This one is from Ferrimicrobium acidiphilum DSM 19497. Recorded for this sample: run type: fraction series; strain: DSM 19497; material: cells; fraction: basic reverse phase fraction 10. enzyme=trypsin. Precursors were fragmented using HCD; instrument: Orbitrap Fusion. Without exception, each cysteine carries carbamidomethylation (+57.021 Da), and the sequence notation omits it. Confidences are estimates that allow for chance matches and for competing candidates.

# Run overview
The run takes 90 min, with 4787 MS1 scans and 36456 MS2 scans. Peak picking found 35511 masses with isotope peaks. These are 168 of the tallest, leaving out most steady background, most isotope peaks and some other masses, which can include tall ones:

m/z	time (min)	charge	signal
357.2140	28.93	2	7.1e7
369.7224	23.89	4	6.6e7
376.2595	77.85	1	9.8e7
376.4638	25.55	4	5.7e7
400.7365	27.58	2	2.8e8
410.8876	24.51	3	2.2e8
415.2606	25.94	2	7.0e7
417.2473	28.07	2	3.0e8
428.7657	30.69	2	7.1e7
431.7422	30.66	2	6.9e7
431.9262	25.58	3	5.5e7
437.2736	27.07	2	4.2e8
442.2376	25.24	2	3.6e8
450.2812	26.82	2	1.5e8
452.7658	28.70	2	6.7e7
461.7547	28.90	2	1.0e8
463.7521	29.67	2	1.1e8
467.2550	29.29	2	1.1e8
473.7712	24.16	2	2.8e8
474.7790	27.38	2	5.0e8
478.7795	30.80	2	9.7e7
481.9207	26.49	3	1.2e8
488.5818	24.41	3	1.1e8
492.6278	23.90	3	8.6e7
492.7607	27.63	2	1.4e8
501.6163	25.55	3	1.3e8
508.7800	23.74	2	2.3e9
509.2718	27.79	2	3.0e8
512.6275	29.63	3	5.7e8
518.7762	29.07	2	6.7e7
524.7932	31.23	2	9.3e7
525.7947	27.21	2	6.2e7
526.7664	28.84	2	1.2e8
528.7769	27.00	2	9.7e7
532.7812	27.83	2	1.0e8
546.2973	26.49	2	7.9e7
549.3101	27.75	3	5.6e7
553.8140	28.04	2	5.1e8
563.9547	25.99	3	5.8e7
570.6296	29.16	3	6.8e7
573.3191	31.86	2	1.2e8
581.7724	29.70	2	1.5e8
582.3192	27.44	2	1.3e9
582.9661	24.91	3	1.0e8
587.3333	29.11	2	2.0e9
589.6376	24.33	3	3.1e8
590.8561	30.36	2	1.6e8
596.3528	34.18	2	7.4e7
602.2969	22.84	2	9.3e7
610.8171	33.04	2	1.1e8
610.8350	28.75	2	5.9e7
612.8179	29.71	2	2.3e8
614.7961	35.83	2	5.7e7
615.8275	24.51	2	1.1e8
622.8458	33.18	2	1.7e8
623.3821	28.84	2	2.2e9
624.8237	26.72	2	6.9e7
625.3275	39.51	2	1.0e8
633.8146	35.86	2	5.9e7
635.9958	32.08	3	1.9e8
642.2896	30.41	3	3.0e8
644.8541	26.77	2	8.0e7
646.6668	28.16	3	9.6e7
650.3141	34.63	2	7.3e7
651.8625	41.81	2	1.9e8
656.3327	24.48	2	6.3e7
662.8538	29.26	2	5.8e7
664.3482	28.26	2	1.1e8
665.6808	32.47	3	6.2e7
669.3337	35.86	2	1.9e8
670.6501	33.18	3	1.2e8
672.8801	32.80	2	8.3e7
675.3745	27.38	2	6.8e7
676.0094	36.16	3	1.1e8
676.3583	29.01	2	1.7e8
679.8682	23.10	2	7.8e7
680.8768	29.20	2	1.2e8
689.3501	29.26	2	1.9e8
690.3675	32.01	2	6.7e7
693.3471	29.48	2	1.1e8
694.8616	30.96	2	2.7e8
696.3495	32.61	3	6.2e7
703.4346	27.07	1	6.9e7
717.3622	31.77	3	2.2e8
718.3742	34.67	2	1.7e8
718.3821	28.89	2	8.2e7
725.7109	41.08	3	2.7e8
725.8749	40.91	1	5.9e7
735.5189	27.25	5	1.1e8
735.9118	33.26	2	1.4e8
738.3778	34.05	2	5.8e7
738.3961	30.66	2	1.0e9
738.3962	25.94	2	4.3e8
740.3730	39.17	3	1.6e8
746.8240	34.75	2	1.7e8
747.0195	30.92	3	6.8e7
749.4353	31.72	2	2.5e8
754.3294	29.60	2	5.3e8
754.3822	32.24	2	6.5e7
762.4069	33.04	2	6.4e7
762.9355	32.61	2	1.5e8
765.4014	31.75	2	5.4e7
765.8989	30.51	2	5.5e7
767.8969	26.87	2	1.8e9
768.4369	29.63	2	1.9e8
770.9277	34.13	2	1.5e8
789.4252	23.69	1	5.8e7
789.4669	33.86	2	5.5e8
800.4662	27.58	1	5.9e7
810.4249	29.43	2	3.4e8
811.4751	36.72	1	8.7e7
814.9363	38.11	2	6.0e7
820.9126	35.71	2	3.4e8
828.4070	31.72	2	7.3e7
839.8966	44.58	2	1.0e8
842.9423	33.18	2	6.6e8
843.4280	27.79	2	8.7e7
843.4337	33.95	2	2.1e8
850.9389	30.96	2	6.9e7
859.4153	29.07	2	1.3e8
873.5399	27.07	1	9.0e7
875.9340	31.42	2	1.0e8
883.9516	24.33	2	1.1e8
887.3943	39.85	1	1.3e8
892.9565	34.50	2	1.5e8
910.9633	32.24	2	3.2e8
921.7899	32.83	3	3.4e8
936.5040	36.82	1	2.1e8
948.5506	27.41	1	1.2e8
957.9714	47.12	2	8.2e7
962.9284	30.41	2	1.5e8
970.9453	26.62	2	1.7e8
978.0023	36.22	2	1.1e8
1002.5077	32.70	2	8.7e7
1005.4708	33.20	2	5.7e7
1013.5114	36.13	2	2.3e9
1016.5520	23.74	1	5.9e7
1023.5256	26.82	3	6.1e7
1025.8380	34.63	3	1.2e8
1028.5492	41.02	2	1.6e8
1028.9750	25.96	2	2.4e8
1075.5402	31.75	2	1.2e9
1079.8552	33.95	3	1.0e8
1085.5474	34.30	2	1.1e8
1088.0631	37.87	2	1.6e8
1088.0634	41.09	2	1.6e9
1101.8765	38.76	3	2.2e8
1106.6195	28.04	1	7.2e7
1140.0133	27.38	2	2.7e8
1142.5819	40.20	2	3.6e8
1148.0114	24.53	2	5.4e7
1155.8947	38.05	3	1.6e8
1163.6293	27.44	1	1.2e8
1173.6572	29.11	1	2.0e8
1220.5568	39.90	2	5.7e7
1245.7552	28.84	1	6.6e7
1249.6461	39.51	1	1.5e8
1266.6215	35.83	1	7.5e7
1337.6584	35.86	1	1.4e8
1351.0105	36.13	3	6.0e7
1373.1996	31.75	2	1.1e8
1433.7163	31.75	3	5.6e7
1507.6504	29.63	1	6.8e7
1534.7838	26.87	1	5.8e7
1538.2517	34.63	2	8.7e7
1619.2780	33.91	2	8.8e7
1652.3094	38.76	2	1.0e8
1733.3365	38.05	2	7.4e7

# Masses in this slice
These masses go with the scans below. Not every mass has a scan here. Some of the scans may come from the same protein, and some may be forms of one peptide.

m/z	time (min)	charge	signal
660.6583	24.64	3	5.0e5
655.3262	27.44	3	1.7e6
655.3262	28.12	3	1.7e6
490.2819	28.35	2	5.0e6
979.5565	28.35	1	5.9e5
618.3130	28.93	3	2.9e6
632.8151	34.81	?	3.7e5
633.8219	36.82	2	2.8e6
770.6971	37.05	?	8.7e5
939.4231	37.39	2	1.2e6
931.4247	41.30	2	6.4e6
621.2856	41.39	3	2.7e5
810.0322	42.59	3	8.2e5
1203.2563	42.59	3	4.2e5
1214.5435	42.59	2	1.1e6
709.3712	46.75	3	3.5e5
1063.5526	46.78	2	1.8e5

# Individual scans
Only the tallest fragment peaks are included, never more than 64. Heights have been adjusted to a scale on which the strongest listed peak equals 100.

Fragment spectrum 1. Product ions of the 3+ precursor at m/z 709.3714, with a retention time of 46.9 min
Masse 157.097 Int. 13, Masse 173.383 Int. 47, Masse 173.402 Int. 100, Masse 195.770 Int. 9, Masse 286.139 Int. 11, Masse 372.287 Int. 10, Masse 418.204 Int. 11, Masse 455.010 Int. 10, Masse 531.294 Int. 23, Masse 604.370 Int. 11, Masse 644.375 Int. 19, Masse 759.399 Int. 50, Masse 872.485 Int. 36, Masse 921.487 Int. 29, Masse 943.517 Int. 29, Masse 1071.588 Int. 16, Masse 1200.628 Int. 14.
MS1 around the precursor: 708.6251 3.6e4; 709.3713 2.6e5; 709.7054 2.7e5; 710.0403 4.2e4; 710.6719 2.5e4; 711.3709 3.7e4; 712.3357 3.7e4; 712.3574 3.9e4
Candidate: GVEPTEVTLEQALDLLNER (very high)
From: DNA topoisomerase 1 (topA, A0A0D8FUM1)
Identified fragments: 157.097 is b2, 286.139 is b3, 418.204 is y3, 531.294 is y4, 644.375 is y5, 759.399 is y6, 872.485 is y7, 943.517 is y8, 1071.588 is y9, 1200.628 is y10

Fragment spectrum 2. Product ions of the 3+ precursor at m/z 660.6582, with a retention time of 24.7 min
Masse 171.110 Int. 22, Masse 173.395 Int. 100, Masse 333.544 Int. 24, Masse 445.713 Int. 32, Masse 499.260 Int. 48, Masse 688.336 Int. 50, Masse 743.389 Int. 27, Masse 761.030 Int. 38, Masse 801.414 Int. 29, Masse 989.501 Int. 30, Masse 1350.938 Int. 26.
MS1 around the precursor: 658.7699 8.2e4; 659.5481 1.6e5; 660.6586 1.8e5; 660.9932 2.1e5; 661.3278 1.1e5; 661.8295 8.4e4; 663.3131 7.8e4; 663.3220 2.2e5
Candidate: RSPSAPFM[Oxidation]TSTLQQEAGR (high)
From: DNA topoisomerase 1 (topA, A0A0D8FUM1)
Identified fragments: 445.713 is b8^2, 499.260 is b5, 688.336 is y6, 743.389 is b7, 801.414 is y7, 989.501 is y9

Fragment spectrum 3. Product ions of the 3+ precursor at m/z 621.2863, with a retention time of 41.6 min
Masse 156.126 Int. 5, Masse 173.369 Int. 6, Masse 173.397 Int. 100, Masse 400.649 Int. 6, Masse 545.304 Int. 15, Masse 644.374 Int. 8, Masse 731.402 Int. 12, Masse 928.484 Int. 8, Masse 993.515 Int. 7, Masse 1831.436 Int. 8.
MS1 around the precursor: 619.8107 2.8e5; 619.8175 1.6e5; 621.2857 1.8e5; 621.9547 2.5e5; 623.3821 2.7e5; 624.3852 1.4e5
Candidate: AFFADMGEDFSVEQLR (high)
From: FeS cluster assembly protein SufD (sufD, A0A0D8FYZ7)
Identified fragments: 545.304 is y4, 644.374 is y5, 731.402 is y6, 993.515 is y8

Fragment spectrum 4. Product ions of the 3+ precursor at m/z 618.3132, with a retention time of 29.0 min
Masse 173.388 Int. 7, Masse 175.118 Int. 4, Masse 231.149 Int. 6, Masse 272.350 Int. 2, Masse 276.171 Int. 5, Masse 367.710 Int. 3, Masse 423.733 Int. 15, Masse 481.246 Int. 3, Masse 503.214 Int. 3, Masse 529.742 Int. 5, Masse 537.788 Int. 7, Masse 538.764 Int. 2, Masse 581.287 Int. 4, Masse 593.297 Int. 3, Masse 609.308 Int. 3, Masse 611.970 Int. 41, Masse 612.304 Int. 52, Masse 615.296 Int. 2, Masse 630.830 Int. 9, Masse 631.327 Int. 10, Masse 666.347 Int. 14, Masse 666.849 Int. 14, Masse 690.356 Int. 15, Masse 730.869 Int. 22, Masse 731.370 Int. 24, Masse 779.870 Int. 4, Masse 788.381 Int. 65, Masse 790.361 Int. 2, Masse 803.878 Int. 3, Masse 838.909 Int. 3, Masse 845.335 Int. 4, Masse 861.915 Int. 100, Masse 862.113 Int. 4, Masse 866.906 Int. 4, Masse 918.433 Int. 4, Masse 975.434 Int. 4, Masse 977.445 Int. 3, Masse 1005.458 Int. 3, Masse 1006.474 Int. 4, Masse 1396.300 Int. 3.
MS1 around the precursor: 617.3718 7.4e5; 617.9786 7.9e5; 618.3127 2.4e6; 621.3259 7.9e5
Candidate: KFDEAWLDRPPYSAR picked at isotope +2 (very high)
From: Putative acyl-CoA dehydrogenase AidB (aidB, A0A0D8FRF4)
Identified fragments: 175.118 is y1, 276.171 is b2, 423.733 is y7^2, 481.246 is y8^2, 503.214 is b4-NH3, 537.788 is y9^2, 581.287 is b9^2, 611.970 is precursor-NH3^3, 612.304 is precursor-NH3^3 iso1, 630.830 is y10^2, 631.327 is y10^2 iso1, 666.347 is y11^2, 666.849 is y11^2 iso1, 690.356 is y6, 730.869 is y12^2, 731.370 is y12^2 iso1, 779.870 is y13-NH3^2, 788.381 is y13^2, 838.909 is b14^2, 861.915 is y14^2

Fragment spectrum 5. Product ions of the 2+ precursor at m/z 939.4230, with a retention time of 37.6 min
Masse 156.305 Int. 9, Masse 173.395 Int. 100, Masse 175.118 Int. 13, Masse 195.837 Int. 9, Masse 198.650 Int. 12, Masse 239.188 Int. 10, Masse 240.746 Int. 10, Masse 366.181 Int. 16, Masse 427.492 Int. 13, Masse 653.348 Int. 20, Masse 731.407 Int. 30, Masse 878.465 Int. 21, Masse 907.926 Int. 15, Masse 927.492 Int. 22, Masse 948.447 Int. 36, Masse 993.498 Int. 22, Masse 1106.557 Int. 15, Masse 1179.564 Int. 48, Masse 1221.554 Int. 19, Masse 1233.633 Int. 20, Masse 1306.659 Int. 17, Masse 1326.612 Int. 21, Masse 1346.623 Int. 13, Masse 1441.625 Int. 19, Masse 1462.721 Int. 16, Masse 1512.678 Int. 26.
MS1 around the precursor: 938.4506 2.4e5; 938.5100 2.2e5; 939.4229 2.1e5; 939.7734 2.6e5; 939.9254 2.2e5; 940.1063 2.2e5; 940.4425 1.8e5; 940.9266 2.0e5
Candidate: AFFADM[Oxidation]GEDFSVEQLR (very high)
From: FeS cluster assembly protein SufD (sufD, A0A0D8FYZ7)
Identified fragments: 175.118 is y1, 366.181 is b3, 731.407 is y6, 878.465 is y7, 993.498 is y8, 1179.564 is y10, 1326.612 is y11, 1441.625 is y12, 1512.678 is y13

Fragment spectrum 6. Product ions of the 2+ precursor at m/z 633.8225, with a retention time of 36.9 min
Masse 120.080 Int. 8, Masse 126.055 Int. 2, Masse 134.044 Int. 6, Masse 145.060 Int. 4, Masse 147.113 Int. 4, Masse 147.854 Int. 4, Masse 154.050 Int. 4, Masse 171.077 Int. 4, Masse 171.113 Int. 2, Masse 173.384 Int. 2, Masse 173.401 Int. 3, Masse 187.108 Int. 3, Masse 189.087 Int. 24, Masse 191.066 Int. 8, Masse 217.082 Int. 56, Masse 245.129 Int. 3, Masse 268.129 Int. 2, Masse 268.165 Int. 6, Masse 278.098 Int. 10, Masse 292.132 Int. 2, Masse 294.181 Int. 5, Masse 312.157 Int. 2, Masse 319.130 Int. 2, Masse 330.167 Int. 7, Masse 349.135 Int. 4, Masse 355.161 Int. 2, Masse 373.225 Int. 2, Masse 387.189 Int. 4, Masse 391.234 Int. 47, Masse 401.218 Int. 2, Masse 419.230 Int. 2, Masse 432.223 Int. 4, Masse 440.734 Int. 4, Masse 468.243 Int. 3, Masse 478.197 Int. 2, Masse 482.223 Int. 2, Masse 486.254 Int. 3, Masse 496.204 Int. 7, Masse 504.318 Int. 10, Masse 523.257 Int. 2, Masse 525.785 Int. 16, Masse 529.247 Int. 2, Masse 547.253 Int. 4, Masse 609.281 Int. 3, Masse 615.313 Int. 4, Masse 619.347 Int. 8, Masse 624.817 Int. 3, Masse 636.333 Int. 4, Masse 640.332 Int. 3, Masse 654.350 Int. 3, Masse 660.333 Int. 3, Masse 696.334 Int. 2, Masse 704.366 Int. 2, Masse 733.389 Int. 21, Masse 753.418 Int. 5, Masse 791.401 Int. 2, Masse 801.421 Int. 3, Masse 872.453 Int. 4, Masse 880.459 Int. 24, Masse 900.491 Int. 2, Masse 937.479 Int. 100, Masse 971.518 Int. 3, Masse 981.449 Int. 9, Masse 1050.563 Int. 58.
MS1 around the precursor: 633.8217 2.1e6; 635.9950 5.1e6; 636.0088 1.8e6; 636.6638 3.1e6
Candidate: SELGFNDLPFK (very high)
From: Valine--tRNA ligase (valS, A0A0D8FVX9)
Identified fragments: 120.080 is imm(F), 147.113 is y1, 171.113 is internal-LG, 189.087 is a2, 217.082 is b2, 245.129 is internal-PF, 294.181 is y2, 312.157 is b3-H2O, 330.167 is b3, 373.225 is y3-H2O, 387.189 is b4, 391.234 is y3, 432.223 is y7-NH3^2, 440.734 is y7^2, 504.318 is y4, 525.785 is y9^2, 619.347 is y5, 624.817 is precursor-H2O^2, 733.389 is y6, 880.459 is y7, 937.479 is y8, 1050.563 is y9

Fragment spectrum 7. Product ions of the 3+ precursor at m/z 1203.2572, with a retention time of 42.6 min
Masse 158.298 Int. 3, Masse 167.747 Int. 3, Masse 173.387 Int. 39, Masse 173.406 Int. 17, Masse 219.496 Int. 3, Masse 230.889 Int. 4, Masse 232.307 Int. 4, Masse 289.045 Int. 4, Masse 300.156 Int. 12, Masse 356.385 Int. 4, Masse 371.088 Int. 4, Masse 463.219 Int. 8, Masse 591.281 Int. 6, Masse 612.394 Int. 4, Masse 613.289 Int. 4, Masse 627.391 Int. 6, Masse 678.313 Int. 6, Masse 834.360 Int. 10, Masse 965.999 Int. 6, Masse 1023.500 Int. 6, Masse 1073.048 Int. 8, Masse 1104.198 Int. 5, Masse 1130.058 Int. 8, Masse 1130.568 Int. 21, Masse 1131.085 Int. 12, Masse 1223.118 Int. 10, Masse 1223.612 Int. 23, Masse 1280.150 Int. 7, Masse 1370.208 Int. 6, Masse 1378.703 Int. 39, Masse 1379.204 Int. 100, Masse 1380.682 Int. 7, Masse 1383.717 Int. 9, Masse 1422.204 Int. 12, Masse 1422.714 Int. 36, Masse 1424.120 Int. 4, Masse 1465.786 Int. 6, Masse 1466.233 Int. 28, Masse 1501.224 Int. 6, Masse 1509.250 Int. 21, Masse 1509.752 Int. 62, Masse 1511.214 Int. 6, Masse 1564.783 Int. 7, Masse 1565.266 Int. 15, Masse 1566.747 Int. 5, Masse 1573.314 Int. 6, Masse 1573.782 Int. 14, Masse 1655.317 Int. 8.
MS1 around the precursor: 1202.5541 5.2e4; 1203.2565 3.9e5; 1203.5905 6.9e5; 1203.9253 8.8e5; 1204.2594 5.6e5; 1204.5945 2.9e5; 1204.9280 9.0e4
Candidate: GEIYQSSSPTLWDVDFQTAVAQAELEDRPVAGK (high)
From: Valine--tRNA ligase (valS, A0A0D8FVX9)
Identified fragments: 300.156 is b3, 463.219 is b4, 591.281 is b5, 627.391 is y6, 678.313 is b6, 834.360 is b8-H2O, 1130.058 is y21^2, 1130.568 is y21^2 iso1, 1223.118 is y22^2, 1223.612 is y22^2 iso1, 1370.208 is y25-NH3^2, 1378.703 is y25^2, 1379.204 is y25^2 iso1, 1383.717 is y13, 1422.204 is y26^2, 1422.714 is y26^2 iso1, 1465.786 is y14-NH3, 1509.250 is y28^2, 1509.752 is y28^2 iso1, 1564.783 is y29-NH3^2

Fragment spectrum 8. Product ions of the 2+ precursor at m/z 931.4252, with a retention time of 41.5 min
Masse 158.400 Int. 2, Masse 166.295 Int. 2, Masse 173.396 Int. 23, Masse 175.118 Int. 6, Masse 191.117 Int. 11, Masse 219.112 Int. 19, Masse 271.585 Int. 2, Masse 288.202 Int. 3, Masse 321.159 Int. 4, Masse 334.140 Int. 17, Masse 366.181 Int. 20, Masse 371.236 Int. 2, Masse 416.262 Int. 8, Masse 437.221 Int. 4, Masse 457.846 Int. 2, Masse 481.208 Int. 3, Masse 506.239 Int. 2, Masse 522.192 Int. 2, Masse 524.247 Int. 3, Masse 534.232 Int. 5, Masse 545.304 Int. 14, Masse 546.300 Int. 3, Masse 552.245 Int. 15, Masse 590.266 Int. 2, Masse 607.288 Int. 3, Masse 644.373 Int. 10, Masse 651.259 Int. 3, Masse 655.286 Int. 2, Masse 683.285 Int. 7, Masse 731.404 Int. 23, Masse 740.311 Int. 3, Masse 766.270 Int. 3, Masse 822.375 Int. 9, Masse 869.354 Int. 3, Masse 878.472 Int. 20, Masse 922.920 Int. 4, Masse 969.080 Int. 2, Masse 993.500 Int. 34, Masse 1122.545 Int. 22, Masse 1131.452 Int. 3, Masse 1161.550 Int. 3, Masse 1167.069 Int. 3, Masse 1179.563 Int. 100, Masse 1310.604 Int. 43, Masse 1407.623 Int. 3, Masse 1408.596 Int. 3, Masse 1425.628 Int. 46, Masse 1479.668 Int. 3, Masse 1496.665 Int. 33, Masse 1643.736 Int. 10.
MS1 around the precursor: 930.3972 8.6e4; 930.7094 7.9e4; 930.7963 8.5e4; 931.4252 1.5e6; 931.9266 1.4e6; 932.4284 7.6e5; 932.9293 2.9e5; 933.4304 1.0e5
Same neutral mass as scan 3, at another charge and at about the same time. Recurring here: that scan's y4, y5, y6 and y8.
Candidate: AFFADMGEDFSVEQLR (very high)
From: FeS cluster assembly protein SufD (sufD, A0A0D8FYZ7)
Identified fragments: 175.118 is y1, 191.117 is a2, 219.112 is b2, 288.202 is y2, 334.140 is internal-FAD, 366.181 is b3, 416.262 is y3, 437.221 is b4, 481.208 is internal-FFAD, 524.247 is a5, 534.232 is b5-H2O, 545.304 is y4, 552.245 is b5, 644.373 is y5, 655.286 is a6, 683.285 is b6, 731.404 is y6, 740.311 is b7, 822.375 is y14^2, 869.354 is b8, 878.472 is y7, 922.920 is precursor-NH3^2, 993.500 is y8, 1122.545 is y9, 1131.452 is b10, 1161.550 is y10-H2O, 1179.563 is y10, 1310.604 is y11, 1407.623 is y12-H2O, 1408.596 is y12-NH3, 1425.628 is y12, 1496.665 is y13, 1643.736 is y14

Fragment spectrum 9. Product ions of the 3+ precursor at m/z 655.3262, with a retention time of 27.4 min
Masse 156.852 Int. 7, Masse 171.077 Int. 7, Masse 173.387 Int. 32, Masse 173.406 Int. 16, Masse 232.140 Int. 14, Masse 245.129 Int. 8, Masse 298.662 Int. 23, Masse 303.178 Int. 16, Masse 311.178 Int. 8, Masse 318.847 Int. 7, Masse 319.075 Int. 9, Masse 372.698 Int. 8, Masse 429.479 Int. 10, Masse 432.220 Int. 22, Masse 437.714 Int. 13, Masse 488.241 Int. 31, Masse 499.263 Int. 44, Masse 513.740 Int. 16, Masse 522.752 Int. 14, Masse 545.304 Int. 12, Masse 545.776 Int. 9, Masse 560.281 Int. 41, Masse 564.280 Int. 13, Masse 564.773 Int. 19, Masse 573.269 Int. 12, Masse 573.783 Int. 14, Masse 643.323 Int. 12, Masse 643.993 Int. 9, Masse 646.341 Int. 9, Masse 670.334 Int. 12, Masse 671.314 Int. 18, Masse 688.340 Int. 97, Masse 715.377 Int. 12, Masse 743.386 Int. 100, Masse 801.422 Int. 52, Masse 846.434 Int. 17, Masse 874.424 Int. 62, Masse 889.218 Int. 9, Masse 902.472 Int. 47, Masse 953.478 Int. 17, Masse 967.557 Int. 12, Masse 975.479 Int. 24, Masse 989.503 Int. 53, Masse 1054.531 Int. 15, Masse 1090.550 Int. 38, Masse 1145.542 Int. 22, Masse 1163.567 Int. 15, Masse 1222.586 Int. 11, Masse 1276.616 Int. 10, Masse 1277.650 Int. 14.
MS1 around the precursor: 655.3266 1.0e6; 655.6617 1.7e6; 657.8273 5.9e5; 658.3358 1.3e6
Compared with scan 2, this peptide measures about 16.00 Da lighter. The peaks in common include scan 2's b5, b7, y6, y7 and y9. Shifted by that mass, divided by the ion's charge: scan 2's b8^2 to 437.714.
Candidate: RSPSAPFMTSTLQQEAGR (very high)
From: DNA topoisomerase 1 (topA, A0A0D8FUM1)
Identified fragments: 232.140 is y2, 245.129 is internal-PF, 298.662 is b6^2, 303.178 is y3, 432.220 is y4, 437.714 is b8^2, 488.241 is b9^2, 499.263 is b5, 522.752 is b10-H2O^2, 545.776 is y10^2, 560.281 is y5, 573.269 is b11-H2O^2, 670.334 is y6-H2O, 671.314 is y6-NH3, 688.340 is y6, 743.386 is b7, 801.422 is y7, 846.434 is a8, 874.424 is b8, 902.472 is y8, 975.479 is b9, 989.503 is y9, 1090.550 is y10, 1145.542 is b11-H2O

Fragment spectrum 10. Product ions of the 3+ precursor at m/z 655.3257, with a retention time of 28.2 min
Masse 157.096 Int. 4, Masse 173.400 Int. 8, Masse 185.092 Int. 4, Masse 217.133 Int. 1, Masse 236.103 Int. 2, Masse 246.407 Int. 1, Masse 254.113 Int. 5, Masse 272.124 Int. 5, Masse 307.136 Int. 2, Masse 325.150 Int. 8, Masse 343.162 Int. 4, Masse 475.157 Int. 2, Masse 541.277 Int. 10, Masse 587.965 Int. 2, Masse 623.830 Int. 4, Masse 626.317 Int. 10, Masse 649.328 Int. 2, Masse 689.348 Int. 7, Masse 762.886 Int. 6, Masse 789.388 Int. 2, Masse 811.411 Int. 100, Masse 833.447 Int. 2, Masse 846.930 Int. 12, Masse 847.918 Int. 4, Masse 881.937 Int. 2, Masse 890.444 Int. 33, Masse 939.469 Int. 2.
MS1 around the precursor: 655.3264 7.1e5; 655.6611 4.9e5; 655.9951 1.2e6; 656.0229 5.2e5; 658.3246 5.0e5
Candidate: SPSAPFMTSTLQQEAGRR (high)
From: DNA topoisomerase 1 (topA, A0A0D8FUM1)
Identified fragments: 157.096 is a2, 185.092 is b2, 254.113 is b3-H2O, 272.124 is b3, 325.150 is b4-H2O, 343.162 is b4, 623.830 is y11^2, 626.317 is y17^3, 649.328 is precursor-H2O^3, 689.348 is y12^2, 762.886 is y13^2, 811.411 is y14^2, 846.930 is y15^2, 881.937 is y16-NH3^2, 890.444 is y16^2

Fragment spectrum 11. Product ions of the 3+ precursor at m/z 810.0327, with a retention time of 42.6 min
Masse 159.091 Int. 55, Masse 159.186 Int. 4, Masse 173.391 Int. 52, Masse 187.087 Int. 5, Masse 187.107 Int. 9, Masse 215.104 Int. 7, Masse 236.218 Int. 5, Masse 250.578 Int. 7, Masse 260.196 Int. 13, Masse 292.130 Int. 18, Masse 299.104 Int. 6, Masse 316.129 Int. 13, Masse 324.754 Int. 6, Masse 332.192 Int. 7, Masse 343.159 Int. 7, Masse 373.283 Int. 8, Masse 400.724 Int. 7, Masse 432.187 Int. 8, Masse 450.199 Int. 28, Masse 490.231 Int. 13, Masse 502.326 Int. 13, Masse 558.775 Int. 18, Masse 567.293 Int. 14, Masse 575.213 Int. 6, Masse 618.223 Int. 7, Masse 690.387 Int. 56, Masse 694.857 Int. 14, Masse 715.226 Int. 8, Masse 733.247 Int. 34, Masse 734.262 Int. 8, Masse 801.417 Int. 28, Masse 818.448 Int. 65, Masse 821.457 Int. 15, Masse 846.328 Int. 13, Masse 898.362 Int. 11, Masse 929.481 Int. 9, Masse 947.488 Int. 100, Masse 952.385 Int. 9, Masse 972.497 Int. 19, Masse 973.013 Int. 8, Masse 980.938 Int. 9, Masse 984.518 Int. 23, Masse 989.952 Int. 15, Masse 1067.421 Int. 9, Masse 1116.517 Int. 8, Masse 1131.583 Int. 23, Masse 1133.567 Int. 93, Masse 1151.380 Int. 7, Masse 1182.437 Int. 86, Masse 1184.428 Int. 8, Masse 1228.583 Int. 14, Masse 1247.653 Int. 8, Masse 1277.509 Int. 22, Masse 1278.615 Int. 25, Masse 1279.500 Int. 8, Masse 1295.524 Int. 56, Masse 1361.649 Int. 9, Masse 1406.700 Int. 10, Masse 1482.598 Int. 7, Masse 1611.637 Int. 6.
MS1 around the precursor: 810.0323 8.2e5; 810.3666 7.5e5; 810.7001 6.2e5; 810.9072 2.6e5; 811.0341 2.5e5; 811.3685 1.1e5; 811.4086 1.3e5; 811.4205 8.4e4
Candidate: YQGTPSSCADDIWEQGMEILK (very high)
From: FeS cluster assembly protein SufD (sufD, A0A0D8FYZ7)
Identified fragments: 159.091 is imm(W), 260.196 is y2, 292.130 is b2, 316.129 is internal-WE, 373.283 is y3, 400.724 is y7-H2O^2, 432.187 is b4-H2O, 450.199 is b4, 502.326 is y4, 558.775 is y9-NH3^2, 567.293 is y9^2, 618.223 is internal-PSSCAD, 690.387 is y6, 801.417 is y7-NH3, 818.448 is y7, 929.481 is y8-H2O, 947.488 is y8, 952.385 is b9, 980.938 is y17-H2O^2, 989.952 is y17^2, 1067.421 is b10, 1133.567 is y9, 1182.437 is b11, 1277.509 is b12-H2O, 1295.524 is b12
Likely interfering peptide: DVQFFYNLYVANK, 2+, precursor 810.91. Ions: 215.104 is b2, 332.192 is y3, 490.231 is b4, 821.457 is y7, 984.518 is y8, 1131.583 is y9

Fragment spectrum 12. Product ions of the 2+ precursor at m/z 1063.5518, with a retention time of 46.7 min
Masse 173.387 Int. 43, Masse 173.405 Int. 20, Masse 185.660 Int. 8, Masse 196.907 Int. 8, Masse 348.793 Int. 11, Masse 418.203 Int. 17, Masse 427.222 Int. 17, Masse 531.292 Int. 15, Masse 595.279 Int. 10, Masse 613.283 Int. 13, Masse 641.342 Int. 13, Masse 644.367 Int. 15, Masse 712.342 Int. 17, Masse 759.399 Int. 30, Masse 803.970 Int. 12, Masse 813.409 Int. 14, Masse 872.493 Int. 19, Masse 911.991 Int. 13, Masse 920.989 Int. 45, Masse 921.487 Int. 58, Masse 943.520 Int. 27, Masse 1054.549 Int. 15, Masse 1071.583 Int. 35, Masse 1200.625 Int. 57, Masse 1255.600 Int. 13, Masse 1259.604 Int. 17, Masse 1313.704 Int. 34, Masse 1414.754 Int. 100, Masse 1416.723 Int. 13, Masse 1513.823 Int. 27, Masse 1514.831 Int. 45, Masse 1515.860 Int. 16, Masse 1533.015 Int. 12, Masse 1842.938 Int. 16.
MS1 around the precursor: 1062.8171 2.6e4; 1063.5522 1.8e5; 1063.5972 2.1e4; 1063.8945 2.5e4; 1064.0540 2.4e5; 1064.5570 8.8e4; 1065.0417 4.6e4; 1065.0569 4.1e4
The same neutral mass as scan 1, at another charge and at about the same time. Shared peaks include that scan's y3, y4, y5, y6, y7, y8, y9 and y10.
Candidate: GVEPTEVTLEQALDLLNER (very high)
From: DNA topoisomerase 1 (topA, A0A0D8FUM1)
Identified fragments: 418.203 is y3, 427.222 is internal-VEPT, 531.292 is y4, 595.279 is b6-H2O, 613.283 is b6, 644.367 is y5, 712.342 is b7, 759.399 is y6, 813.409 is b8, 872.493 is y7, 911.991 is y16-H2O^2, 920.989 is y16^2, 921.487 is y16^2 iso1, 943.520 is y8, 1054.549 is precursor-H2O^2, 1071.583 is y9, 1200.625 is y10, 1313.704 is y11, 1414.754 is y12, 1513.823 is y13, 1514.831 is y13 iso1

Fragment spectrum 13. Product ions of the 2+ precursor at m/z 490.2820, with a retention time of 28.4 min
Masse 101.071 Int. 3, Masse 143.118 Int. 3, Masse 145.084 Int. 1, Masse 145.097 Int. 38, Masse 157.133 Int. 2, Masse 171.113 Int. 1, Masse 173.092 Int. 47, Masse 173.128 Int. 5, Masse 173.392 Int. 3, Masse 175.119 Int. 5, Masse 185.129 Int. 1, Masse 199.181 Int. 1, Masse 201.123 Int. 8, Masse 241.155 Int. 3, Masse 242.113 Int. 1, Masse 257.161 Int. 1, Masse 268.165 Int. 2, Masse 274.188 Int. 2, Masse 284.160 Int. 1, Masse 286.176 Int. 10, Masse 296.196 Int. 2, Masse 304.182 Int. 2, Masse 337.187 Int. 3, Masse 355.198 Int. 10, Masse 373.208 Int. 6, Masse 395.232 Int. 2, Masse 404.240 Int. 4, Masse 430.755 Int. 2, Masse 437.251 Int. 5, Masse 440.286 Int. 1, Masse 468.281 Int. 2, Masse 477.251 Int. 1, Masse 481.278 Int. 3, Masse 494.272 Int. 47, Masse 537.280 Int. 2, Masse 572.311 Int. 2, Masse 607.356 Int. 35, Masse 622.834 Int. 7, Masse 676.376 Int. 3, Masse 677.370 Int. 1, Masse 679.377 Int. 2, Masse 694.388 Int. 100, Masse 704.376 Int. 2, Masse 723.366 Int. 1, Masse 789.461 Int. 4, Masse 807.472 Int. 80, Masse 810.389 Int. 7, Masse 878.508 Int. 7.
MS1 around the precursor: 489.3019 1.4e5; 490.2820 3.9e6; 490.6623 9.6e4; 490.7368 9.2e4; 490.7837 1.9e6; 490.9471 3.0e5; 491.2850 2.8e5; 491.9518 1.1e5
Candidate: TALSLGYVR (very high)
From: FeS cluster assembly protein SufD (sufD, A0A0D8FYZ7)
Identified fragments: 143.118 is internal-LG-CO, 145.097 is a2, 157.133 is internal-AL-CO, 171.113 is internal-LG, 173.092 is b2, 173.128 is internal-LS-CO, 175.119 is y1, 185.129 is internal-AL, 201.123 is internal-LS, 257.161 is y2-NH3, 268.165 is b3-H2O, 274.188 is y2, 286.176 is b3, 304.182 is y5^2, 355.198 is b4-H2O, 373.208 is b4, 395.232 is y7-H2O^2, 404.240 is y7^2, 430.755 is y8-H2O^2, 437.251 is y3, 468.281 is b5-H2O, 481.278 is precursor-H2O^2, 494.272 is y4, 607.356 is y5, 676.376 is y6-H2O, 694.388 is y6, 789.461 is y7-H2O, 807.472 is y7, 878.508 is y8

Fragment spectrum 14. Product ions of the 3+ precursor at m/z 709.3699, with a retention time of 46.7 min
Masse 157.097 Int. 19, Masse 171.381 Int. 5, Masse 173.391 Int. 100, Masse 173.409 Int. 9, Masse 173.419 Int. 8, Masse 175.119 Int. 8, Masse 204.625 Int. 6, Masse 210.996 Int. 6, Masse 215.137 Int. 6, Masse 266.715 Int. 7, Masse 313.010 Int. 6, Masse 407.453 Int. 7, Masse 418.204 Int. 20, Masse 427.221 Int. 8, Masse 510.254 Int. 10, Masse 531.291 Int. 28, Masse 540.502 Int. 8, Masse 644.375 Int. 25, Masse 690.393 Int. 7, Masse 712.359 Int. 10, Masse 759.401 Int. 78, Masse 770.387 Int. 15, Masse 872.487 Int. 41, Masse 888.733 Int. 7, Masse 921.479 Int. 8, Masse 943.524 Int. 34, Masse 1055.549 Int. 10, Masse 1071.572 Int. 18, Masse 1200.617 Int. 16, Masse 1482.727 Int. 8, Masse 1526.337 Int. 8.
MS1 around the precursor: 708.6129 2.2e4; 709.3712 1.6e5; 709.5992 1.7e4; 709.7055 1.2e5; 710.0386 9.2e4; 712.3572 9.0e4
Same neutral mass as scan 12, in a different charge state and at about the same time. Recurring here: that scan's y3, y4, y5, y6, y7, y8, y9 and y10.
Candidate: GVEPTEVTLEQALDLLNER (very high)
From: DNA topoisomerase 1 (topA, A0A0D8FUM1)
Identified fragments: 157.097 is b2, 175.119 is y1, 215.137 is internal-TL, 418.204 is y3, 427.221 is internal-VEPT, 531.291 is y4, 644.375 is y5, 712.359 is b7, 759.401 is y6, 872.487 is y7, 943.524 is y8, 1071.572 is y9, 1200.617 is y10, 1482.727 is b14

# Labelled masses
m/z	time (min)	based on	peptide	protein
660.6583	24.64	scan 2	RSPSAPFM[Oxidation]TSTLQQEAGR	topA
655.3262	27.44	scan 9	RSPSAPFMTSTLQQEAGR	topA
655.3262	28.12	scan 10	SPSAPFMTSTLQQEAGRR	topA
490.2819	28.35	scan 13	TALSLGYVR	sufD
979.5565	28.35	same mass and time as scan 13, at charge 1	TALSLGYVR	sufD
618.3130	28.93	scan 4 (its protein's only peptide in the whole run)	KFDEAWLDRPPYSAR picked at isotope +2	aidB (rests on one peptide)
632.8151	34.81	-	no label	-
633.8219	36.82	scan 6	SELGFNDLPFK	valS
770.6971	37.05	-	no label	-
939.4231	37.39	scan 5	AFFADM[Oxidation]GEDFSVEQLR	sufD
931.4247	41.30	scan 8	AFFADMGEDFSVEQLR	sufD
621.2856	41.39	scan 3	AFFADMGEDFSVEQLR	sufD
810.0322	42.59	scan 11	YQGTPSSCADDIWEQGMEILK	sufD
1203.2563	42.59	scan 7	GEIYQSSSPTLWDVDFQTAVAQAELEDRPVAGK	valS
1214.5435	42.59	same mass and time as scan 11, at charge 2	YQGTPSSCADDIWEQGMEILK	sufD
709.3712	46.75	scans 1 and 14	GVEPTEVTLEQALDLLNER	topA
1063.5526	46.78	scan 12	GVEPTEVTLEQALDLLNER	topA

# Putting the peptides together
- Scans 1, 2, 9, 10, 12 and 14: 3 peptides of DNA topoisomerase 1 (topA, A0A0D8FUM1). These scans cover residues 284-302 and 835-853 of its 862 residues.
- Scans 3, 5, 8, 11 and 13: 3 peptides of FeS cluster assembly protein SufD (sufD, A0A0D8FYZ7). These scans cover residues 49-69, 203-211 and 371-386 of its 399 residues.
- Scans 6 and 7: 2 peptides of Valine--tRNA ligase (valS, A0A0D8FVX9). These scans cover residues 183-215 and 553-563 of its 873 residues.